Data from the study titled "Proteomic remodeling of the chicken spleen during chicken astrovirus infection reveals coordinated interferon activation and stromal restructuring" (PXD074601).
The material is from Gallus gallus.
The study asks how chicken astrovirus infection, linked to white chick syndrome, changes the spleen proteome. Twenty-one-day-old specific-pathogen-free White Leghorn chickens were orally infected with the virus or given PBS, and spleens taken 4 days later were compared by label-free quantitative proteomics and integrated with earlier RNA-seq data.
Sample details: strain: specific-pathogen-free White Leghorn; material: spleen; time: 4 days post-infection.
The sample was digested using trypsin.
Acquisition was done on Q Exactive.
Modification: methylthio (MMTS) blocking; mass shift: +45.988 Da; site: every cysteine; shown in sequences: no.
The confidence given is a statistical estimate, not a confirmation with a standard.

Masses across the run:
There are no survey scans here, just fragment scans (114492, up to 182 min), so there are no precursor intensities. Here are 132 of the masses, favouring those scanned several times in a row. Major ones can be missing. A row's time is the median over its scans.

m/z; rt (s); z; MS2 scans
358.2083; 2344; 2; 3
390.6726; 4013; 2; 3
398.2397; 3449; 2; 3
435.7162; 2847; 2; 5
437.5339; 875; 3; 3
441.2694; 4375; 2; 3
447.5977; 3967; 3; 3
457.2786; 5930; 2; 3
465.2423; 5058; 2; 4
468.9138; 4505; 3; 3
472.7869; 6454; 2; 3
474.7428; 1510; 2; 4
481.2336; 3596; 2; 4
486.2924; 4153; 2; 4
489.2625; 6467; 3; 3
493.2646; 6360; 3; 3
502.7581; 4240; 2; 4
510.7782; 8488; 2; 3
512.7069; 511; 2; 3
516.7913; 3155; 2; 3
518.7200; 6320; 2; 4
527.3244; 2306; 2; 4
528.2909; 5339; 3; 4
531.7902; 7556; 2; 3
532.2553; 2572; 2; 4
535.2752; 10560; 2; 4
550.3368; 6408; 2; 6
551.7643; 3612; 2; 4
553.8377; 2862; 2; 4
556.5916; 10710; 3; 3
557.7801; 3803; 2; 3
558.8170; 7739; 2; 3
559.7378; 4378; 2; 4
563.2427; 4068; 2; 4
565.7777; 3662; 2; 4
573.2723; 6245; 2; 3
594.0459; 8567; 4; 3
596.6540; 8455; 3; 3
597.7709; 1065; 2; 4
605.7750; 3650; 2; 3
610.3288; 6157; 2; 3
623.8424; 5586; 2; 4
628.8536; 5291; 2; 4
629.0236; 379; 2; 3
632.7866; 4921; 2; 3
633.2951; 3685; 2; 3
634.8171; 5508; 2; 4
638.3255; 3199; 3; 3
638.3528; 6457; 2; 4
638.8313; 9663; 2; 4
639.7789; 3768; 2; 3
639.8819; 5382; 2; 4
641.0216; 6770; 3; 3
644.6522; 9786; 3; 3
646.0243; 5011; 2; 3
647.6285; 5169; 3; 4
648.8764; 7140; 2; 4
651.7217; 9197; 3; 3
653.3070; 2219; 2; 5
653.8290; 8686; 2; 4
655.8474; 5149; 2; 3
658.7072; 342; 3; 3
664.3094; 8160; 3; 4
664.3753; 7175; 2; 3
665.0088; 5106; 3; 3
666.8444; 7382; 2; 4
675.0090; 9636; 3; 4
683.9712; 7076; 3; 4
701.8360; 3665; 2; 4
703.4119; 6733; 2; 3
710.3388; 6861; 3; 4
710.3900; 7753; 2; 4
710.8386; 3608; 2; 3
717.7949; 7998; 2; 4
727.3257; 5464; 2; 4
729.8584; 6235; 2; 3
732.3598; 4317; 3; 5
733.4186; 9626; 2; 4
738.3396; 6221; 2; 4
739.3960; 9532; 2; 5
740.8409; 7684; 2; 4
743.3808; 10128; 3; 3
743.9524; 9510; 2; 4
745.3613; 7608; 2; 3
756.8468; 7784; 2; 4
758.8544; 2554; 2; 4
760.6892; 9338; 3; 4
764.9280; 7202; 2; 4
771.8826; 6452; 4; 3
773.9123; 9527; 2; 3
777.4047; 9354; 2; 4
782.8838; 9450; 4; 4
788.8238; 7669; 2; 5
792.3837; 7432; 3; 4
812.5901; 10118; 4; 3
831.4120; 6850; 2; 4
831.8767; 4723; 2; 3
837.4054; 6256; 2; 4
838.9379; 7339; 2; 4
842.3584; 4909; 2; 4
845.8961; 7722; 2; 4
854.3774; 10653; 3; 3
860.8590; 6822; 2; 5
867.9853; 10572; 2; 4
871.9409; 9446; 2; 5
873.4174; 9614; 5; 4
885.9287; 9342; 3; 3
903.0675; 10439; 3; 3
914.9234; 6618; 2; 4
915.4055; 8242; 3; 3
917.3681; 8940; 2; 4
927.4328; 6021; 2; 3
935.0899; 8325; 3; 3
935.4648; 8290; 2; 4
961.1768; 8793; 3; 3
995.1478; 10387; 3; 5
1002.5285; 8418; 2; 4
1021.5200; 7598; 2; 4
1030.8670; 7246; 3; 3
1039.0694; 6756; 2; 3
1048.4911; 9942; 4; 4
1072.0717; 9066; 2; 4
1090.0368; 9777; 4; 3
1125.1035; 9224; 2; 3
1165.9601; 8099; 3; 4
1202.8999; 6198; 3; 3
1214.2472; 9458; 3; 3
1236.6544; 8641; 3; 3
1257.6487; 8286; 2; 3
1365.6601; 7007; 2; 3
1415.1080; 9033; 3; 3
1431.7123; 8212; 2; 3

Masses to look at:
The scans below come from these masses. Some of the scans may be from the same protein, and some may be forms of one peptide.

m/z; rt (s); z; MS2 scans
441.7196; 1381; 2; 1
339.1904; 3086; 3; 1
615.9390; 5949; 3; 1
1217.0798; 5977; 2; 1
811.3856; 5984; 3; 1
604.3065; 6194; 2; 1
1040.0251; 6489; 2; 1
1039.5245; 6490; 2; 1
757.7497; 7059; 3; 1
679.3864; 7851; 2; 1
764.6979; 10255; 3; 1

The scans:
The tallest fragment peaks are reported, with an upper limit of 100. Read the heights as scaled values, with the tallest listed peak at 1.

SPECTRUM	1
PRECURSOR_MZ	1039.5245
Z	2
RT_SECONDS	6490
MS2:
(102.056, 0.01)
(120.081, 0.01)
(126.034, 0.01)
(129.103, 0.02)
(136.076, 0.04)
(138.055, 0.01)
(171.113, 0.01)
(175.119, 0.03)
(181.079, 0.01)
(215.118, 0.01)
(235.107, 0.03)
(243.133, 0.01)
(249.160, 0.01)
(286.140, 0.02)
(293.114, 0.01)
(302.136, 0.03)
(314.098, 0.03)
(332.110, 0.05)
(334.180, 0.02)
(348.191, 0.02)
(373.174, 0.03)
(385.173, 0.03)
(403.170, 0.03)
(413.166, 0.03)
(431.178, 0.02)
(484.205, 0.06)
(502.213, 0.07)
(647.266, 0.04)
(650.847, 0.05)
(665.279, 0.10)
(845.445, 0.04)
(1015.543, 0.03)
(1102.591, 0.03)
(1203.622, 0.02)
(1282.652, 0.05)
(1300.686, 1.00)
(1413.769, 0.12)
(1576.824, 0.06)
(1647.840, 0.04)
Explained peaks: 102.056 -> a1, 136.076 -> Y immonium, 171.113 -> int(VA), 175.119 -> y1, 235.107 -> int(AY), 286.140 -> int(DVA), 302.136 -> int(SDV), 314.098 -> b3-18, 332.110 -> b3, 348.191 -> int(AYI), 373.174 -> int(SDVA), 413.166 -> b4-18, 431.178 -> b4, 484.205 -> b5-18, 502.213 -> b5, 647.266 -> b6-18, 650.847 -> y13^2, 665.279 -> b6, 845.445 -> y8, 1015.543 -> y10, 1102.591 -> y11, 1203.622 -> y12, 1300.686 -> y13, 1413.769 -> y14, 1576.824 -> y15
Proposed peptide: ESDVAYIPTSGLGGENLVTR
Match confidence: 99%

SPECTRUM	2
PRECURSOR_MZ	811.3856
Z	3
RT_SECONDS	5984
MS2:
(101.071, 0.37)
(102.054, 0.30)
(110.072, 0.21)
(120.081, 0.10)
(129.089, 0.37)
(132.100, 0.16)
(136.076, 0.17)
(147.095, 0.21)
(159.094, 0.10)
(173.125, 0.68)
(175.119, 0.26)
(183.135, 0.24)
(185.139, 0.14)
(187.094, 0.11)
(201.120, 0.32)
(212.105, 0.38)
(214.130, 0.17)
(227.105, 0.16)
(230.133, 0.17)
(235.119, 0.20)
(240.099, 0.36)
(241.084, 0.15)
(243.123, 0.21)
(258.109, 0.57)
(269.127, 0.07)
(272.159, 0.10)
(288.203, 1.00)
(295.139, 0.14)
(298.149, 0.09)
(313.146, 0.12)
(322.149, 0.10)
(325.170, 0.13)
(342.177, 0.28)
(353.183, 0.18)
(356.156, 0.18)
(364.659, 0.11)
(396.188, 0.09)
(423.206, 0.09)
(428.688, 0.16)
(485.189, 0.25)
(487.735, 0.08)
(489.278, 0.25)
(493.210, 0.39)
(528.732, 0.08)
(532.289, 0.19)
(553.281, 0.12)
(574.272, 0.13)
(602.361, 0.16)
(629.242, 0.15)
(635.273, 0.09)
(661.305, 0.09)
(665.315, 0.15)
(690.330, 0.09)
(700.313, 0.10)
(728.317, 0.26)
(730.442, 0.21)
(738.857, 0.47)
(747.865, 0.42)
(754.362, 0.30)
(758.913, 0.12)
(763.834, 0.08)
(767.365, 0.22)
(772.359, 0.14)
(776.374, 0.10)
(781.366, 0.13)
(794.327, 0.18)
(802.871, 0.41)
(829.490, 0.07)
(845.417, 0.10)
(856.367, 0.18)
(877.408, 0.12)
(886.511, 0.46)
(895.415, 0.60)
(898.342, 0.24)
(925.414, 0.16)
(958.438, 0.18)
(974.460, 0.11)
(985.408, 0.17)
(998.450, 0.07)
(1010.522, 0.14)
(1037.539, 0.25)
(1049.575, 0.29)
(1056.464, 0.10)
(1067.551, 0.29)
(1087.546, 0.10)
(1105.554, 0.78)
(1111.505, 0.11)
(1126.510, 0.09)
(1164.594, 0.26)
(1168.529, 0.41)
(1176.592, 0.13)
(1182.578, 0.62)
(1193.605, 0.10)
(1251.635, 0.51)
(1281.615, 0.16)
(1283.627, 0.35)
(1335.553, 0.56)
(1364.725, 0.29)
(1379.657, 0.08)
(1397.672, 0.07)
Explained peaks: 101.071 -> Q immonium, 102.054 -> E immonium, 110.072 -> H immonium, 132.100 -> y1, 201.120 -> b2, 553.281 -> y10^2, 574.272 -> y5, 661.305 -> y6, 877.408 -> y8-18, 895.415 -> y8, 1087.546 -> y10-18, 1105.554 -> y10, 1176.592 -> y11
Proposed peptide: SLPEEESGVQEAAPLPHSPTDEL
Match confidence: 90%

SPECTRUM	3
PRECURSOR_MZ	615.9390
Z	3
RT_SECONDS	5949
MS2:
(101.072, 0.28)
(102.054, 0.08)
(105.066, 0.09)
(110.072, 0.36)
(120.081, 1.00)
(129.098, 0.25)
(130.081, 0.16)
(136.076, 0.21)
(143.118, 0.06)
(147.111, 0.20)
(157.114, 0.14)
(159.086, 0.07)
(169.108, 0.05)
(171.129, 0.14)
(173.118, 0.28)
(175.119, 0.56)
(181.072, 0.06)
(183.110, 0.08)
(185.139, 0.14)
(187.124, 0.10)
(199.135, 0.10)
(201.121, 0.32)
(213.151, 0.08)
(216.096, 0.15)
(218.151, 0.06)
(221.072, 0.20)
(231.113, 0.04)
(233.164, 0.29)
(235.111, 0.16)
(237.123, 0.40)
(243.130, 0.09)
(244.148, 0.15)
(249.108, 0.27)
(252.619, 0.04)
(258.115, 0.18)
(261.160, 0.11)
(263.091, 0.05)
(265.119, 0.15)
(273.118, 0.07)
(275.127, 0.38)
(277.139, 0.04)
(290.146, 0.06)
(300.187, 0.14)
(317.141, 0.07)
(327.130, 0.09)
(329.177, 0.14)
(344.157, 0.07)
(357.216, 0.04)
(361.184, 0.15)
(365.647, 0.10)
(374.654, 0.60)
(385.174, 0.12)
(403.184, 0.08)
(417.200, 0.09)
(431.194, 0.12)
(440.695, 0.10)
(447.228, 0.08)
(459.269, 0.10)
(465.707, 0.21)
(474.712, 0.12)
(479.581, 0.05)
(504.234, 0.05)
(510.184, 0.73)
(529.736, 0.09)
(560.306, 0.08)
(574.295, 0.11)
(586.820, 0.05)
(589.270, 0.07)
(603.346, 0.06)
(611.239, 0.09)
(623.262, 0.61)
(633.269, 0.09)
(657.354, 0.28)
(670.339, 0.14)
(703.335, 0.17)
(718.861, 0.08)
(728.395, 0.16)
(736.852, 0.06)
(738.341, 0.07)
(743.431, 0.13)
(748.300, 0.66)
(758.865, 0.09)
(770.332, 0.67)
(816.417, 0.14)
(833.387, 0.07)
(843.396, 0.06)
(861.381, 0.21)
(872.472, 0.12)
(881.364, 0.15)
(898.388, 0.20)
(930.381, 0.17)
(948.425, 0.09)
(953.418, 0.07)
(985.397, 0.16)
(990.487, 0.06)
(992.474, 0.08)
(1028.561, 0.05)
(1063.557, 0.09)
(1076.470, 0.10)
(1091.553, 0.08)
Explained peaks: 101.072 -> Q immonium, 102.054 -> E immonium, 110.072 -> H immonium, 120.081 -> F immonium, 175.119 -> y1, 201.121 -> int(LS), 216.096 -> int(SQ), 233.164 -> int(FL-28), 252.619 -> b4^2, 261.160 -> int(FL), 273.118 -> y2-17, 275.127 -> b2, 290.146 -> y2, 317.141 -> b5^2, 344.157 -> y3-17, 361.184 -> y3, 365.647 -> b6-18^2, 374.654 -> b6^2, 385.174 -> b3-18, 403.184 -> b3, 431.194 -> b7^2, 440.695 -> y7-18^2, 465.707 -> b8-18^2, 474.712 -> b8^2, 504.234 -> b4, 510.184 -> y4, 529.736 -> b9-18^2, 623.262 -> y5, 633.269 -> b5, 748.300 -> b6, 770.332 -> y6, 833.387 -> a7, 861.381 -> b7, 881.364 -> y7-17, 898.388 -> y7, 948.425 -> b8, 1076.470 -> b9
Proposed peptide: HHQTEDLSQFLCADR
Match confidence: 99%

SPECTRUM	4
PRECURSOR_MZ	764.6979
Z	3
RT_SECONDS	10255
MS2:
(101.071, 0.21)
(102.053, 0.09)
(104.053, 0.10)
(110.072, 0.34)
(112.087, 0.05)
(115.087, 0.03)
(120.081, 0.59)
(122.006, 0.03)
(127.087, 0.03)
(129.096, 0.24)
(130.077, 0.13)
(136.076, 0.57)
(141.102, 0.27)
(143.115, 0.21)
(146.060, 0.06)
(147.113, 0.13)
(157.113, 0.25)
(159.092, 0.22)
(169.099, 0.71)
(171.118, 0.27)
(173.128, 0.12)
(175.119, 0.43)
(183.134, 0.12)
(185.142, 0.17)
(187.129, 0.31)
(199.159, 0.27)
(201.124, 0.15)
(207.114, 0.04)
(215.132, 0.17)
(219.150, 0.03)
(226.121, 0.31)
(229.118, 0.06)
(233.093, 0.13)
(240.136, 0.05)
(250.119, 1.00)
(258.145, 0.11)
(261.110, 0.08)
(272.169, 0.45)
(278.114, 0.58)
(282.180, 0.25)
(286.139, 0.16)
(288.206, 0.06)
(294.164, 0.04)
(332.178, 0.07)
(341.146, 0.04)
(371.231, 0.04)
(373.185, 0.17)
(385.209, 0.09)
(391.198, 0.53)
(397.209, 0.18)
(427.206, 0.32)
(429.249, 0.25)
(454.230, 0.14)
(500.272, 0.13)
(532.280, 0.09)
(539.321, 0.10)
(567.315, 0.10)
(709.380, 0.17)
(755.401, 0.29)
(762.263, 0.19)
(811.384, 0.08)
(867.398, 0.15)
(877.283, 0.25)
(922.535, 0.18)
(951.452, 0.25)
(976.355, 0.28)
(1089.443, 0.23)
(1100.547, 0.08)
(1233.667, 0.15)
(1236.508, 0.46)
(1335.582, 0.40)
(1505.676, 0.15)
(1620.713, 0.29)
Explained peaks: 110.072 -> H immonium, 112.087 -> R-17 immonium, 120.081 -> F immonium, 136.076 -> Y immonium, 175.119 -> y1, 201.124 -> int(IN[Deamidated]-28), 229.118 -> int(IN[Deamidated]), 250.119 -> a2, 278.114 -> b2, 282.180 -> int(LPA), 286.139 -> int(IN[Deamidated]G), 373.185 -> b3-18, 385.209 -> int(N[Deamidated]GIV), 391.198 -> b3, 397.209 -> int(PAIN[Deamidated]), 427.206 -> y3, 454.230 -> int(PAIN[Deamidated]G), 567.315 -> int(PAIN[Deamidated]GI), 762.263 -> y6, 867.398 -> y15^2, 877.283 -> y7, 951.452 -> y17^2, 976.355 -> y8, 1089.443 -> y9, 1236.508 -> y10, 1335.582 -> y11, 1505.676 -> y13, 1620.713 -> y14
Proposed peptide: NYLPAIN[Deamidated]GIVFLVDCADHDR
Match confidence: 98%

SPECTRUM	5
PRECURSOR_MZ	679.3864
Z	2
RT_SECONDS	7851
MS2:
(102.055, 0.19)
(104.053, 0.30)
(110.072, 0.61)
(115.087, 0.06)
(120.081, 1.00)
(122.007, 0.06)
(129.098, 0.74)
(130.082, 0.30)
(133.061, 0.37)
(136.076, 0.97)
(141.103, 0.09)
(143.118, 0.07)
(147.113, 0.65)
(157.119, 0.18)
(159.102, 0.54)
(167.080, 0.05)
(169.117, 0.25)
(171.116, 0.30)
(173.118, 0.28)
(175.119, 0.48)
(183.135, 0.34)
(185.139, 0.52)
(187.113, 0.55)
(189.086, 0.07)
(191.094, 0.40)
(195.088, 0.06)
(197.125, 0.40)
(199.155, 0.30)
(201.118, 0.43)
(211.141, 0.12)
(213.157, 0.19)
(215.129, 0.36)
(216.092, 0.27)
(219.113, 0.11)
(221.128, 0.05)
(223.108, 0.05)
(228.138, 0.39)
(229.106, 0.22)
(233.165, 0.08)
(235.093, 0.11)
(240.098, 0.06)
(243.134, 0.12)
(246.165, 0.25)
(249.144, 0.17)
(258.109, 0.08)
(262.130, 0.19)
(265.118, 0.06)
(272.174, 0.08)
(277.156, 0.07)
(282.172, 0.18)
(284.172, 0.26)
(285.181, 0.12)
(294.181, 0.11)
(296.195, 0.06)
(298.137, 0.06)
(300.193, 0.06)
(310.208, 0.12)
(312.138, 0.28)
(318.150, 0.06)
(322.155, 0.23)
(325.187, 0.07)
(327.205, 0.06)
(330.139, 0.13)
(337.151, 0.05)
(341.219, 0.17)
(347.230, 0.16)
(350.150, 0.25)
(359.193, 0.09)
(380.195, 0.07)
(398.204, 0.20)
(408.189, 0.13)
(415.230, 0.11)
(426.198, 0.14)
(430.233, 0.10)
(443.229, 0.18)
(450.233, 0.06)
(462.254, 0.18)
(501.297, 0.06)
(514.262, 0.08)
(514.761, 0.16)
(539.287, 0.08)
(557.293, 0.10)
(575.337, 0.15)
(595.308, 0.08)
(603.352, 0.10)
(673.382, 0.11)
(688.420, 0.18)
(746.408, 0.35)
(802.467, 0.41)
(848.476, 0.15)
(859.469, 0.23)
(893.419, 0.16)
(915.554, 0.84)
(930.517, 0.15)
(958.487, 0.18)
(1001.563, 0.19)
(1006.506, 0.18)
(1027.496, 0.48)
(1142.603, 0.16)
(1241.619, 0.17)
Explained peaks: 147.113 -> y1, 330.139 -> b4, 347.230 -> y3, 415.230 -> a5, 426.198 -> b5-17, 443.229 -> b5, 462.254 -> y4, 539.287 -> b6-17, 575.337 -> y5, 688.420 -> y6, 802.467 -> y7, 915.554 -> y8
Proposed peptide: GGTNIINLIDTVK
Match confidence: 90%

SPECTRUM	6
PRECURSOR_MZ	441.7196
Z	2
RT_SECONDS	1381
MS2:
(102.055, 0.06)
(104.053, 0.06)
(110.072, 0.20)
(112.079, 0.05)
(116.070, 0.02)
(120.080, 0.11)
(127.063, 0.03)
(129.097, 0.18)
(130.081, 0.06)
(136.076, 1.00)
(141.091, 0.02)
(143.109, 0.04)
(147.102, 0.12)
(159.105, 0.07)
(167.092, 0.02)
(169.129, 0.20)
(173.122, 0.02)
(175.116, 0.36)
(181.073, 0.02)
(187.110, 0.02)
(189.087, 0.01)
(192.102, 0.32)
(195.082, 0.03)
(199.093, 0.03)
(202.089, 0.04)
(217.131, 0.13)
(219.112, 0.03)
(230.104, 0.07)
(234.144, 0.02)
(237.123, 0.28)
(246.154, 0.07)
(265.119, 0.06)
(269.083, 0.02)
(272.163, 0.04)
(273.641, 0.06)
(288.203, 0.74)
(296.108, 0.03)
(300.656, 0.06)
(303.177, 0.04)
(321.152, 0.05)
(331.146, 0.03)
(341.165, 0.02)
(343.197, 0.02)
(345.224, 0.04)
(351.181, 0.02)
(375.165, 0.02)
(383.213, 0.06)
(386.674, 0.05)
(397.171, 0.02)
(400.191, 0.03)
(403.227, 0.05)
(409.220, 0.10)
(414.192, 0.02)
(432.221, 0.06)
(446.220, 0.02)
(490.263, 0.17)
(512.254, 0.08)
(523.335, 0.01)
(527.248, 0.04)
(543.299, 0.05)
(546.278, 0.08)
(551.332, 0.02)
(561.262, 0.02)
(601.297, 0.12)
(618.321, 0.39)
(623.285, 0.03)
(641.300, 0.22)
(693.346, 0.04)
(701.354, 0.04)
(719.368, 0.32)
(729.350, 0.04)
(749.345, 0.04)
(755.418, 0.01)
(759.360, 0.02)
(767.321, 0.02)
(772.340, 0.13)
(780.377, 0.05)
Explained peaks: 136.076 -> Y immonium, 175.116 -> y1, 237.123 -> a2, 265.119 -> b2, 288.203 -> y2, 300.656 -> y5-18^2, 351.181 -> y6-18^2, 375.165 -> b3-18, 403.227 -> y3, 490.263 -> y4, 601.297 -> y5-17, 618.321 -> y5, 701.354 -> y6-18, 719.368 -> y6
Proposed peptide: YTQSDIR
Match confidence: 99%

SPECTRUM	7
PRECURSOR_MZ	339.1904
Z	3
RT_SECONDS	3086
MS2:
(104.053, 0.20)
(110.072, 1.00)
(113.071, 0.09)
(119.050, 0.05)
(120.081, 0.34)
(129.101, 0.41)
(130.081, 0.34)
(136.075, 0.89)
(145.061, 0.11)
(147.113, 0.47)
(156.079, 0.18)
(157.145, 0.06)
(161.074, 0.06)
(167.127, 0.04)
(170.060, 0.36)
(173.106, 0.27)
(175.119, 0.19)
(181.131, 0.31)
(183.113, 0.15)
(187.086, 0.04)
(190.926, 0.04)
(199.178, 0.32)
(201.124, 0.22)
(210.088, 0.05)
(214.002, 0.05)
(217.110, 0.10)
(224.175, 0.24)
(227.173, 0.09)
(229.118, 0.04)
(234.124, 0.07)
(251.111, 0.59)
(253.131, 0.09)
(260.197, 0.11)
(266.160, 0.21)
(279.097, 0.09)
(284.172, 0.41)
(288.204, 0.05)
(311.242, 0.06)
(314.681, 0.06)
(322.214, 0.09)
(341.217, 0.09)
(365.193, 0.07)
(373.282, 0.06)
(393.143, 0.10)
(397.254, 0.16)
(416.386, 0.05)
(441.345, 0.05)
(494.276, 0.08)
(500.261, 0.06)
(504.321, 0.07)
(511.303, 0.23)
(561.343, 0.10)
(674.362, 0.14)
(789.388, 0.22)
Explained peaks: 110.072 -> H immonium, 129.101 -> y1-18, 136.075 -> Y immonium, 147.113 -> y1, 199.178 -> a2, 227.173 -> b2, 266.160 -> y2-18, 284.172 -> y2, 365.193 -> int(NLH), 393.143 -> int(DYN), 397.254 -> y3, 494.276 -> y4-17, 511.303 -> y4, 674.362 -> y5, 789.388 -> y6
Proposed peptide: LLDYNLHK
Match confidence: 99%

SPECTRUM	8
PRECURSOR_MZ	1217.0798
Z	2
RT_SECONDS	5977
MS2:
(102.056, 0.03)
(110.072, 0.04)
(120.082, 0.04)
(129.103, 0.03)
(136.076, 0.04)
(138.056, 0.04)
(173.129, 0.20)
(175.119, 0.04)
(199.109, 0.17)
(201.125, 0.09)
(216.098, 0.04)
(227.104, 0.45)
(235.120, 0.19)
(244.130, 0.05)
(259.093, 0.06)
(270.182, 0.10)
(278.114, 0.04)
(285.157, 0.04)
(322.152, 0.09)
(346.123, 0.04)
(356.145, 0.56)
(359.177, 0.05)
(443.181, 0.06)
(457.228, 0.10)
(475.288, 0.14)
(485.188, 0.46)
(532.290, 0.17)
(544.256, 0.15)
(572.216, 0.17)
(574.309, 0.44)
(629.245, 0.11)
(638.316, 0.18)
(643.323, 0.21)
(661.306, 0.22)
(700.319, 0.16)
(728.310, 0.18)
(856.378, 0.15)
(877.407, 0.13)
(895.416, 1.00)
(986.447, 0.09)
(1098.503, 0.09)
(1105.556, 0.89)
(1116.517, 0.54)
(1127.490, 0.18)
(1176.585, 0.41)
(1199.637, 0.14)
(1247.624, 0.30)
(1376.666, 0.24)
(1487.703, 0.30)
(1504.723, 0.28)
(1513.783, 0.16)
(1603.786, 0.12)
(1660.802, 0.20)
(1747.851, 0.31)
Explained peaks: 102.056 -> E immonium, 110.072 -> H immonium, 173.129 -> a2, 199.109 -> int(PT), 201.125 -> b2, 227.104 -> int(PE), 235.120 -> int(PH), 244.130 -> int(SGV), 259.093 -> int(EE), 270.182 -> a3, 285.157 -> int(GVQ), 322.152 -> int(PHS), 346.123 -> int(EES), 356.145 -> int(PEE), 485.188 -> int(PEEE), 532.290 -> int(PLPHS), 572.216 -> int(PEEES), 629.245 -> int(PEEESG), 661.306 -> y6, 877.407 -> y8-18, 895.416 -> y8, 1105.556 -> y10, 1116.517 -> y21^2, 1176.585 -> y11, 1247.624 -> y12, 1376.666 -> y13, 1487.703 -> y14-17, 1504.723 -> y14, 1603.786 -> y15, 1660.802 -> y16, 1747.851 -> y17
Proposed peptide: SLPEEESGVQEAAPLPHSPTDEL as its M+1 isotope
Match confidence: 99%

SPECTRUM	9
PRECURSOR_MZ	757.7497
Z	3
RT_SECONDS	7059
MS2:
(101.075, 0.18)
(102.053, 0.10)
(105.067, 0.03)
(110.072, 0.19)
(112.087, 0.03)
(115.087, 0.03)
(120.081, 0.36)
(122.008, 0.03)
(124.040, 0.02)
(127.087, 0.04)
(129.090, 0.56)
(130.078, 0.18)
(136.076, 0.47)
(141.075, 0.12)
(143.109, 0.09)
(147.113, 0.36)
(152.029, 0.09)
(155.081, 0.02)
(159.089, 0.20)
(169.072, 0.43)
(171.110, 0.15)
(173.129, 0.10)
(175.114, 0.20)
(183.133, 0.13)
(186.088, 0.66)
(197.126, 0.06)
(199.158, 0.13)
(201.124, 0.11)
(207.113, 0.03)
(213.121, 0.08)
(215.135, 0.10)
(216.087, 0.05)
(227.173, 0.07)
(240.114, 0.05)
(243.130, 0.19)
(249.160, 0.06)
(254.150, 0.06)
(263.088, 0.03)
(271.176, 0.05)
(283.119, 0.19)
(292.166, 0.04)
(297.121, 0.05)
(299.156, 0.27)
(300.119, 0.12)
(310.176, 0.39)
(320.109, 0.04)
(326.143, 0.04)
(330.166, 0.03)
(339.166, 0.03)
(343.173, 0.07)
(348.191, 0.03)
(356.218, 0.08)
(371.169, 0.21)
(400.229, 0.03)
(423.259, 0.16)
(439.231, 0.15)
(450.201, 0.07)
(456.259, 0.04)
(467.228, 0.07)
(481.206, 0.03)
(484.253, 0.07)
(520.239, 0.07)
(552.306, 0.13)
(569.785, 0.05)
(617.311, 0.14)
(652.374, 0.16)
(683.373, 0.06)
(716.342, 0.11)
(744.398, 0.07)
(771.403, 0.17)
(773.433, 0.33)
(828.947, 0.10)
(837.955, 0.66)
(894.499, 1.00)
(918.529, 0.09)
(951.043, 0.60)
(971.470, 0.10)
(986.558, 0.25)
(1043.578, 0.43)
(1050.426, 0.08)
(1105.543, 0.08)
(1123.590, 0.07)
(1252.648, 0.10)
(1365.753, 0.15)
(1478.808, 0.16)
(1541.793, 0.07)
Explained peaks: 112.087 -> R-17 immonium, 136.076 -> Y immonium, 147.113 -> y1, 186.088 -> b2, 292.166 -> y2-18, 310.176 -> y2, 343.173 -> a4, 356.218 -> int(LIE), 371.169 -> b4, 423.259 -> y3, 456.259 -> a5, 467.228 -> b5-17, 484.253 -> b5, 552.306 -> y4, 652.374 -> y11^2, 773.433 -> y13^2, 828.947 -> y14-18^2, 837.955 -> y14^2, 894.499 -> y15^2, 918.529 -> y8, 951.043 -> y16^2, 986.558 -> y17^2, 1043.578 -> y18^2
Proposed peptide: GQNALIELETQRPVAVELYK
Match confidence: 99%

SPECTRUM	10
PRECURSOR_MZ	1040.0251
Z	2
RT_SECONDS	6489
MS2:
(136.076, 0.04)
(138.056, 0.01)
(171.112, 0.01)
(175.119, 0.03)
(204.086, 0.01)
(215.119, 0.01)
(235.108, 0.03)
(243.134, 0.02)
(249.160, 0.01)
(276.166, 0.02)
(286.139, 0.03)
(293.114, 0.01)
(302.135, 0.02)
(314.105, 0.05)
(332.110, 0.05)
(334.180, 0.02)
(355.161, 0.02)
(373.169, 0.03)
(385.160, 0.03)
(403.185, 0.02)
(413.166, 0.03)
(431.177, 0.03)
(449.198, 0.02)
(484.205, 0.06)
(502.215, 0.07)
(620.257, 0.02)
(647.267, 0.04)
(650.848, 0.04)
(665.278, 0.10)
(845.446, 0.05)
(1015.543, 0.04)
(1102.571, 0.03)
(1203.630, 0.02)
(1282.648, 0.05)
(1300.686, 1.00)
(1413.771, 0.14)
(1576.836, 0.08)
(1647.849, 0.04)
Explained peaks: 136.076 -> Y immonium, 171.112 -> int(VA), 175.119 -> y1, 235.108 -> int(AY), 276.166 -> y2, 286.139 -> int(DVA), 302.135 -> int(SDV), 332.110 -> b3, 373.169 -> int(SDVA), 403.185 -> a4, 413.166 -> b4-18, 431.177 -> b4, 484.205 -> b5-18, 502.215 -> b5, 647.267 -> b6-18, 650.848 -> y13^2, 665.278 -> b6, 845.446 -> y8, 1015.543 -> y10, 1203.630 -> y12, 1300.686 -> y13, 1413.771 -> y14, 1576.836 -> y15
Proposed peptide: ESDVAYIPTSGLGGENLVTR as its M+1 isotope
Match confidence: 99%

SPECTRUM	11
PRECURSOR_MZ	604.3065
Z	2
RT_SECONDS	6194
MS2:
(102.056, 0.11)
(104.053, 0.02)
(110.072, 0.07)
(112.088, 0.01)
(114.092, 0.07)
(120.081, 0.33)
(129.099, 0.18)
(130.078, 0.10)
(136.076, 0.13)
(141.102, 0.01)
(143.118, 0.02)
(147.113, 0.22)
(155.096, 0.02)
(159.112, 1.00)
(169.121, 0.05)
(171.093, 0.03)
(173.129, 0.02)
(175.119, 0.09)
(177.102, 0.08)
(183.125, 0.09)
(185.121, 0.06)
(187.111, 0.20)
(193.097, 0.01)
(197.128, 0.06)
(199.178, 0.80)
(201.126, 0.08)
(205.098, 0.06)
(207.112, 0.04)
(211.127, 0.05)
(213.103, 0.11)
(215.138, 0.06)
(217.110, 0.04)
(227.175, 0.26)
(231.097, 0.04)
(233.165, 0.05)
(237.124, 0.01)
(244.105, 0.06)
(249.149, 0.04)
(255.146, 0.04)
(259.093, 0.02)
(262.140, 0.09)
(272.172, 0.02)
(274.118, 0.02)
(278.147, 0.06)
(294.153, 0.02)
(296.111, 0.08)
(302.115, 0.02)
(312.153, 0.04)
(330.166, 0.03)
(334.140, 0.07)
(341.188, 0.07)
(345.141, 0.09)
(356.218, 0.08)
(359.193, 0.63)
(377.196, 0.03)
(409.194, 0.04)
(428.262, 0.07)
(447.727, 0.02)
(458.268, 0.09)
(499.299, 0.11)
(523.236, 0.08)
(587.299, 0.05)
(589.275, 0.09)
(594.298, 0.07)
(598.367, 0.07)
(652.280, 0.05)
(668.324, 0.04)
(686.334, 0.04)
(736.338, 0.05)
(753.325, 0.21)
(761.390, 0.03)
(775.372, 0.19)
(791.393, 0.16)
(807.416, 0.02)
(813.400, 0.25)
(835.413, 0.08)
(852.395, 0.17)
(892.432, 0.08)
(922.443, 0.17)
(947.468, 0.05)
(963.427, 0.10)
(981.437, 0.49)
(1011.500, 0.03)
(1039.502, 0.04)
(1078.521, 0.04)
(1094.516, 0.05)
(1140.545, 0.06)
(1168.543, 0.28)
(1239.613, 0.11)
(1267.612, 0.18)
Explained peaks: 102.056 -> E immonium, 147.113 -> y1, 199.178 -> a2, 227.175 -> b2, 296.111 -> y2, 312.153 -> int(EVT-18), 330.166 -> int(EVT), 345.141 -> int(TEN), 356.218 -> b3, 409.194 -> y3, 523.236 -> y4, 652.280 -> y5, 753.325 -> y6, 852.395 -> y7, 963.427 -> y8-18, 981.437 -> y8, 1094.516 -> y9
Proposed peptide: LIEVTENICK
Match confidence: 99%

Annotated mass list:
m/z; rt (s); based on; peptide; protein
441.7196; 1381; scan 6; YTQSDIR; CNPY3
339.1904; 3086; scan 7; LLDYNLHK; CNPY3
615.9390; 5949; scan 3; HHQTEDLSQFLCADR; CNPY3
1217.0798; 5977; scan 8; SLPEEESGVQEAAPLPHSPTDEL as its M+1 isotope; CNPY3
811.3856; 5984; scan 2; SLPEEESGVQEAAPLPHSPTDEL; CNPY3
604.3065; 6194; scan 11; LIEVTENICK; CNPY3
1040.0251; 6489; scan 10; ESDVAYIPTSGLGGENLVTR as its M+1 isotope; HBS1L
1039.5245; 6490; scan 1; ESDVAYIPTSGLGGENLVTR; HBS1L
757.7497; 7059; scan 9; GQNALIELETQRPVAVELYK; HBS1L
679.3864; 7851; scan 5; GGTNIINLIDTVK; Casein kinase II subunit alpha' (P21869)
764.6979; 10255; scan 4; NYLPAIN[Deamidated]GIVFLVDCADHDR; SAR1B

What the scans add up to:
- Scans 1, 9 and 10: 2 peptides of HBS1-like protein (HBS1L, A0A8V0XPY1). These scans cover residues 497-516 and 699-718 of its 745 residues.
- Scans 2, 3, 6, 7, 8 and 11: 5 peptides of Protein canopy homolog 3 (CNPY3, A0A8V0Z9Y3). These scans cover residues 214-230, 232-239, 308-322 and 372-394 of its 394 residues.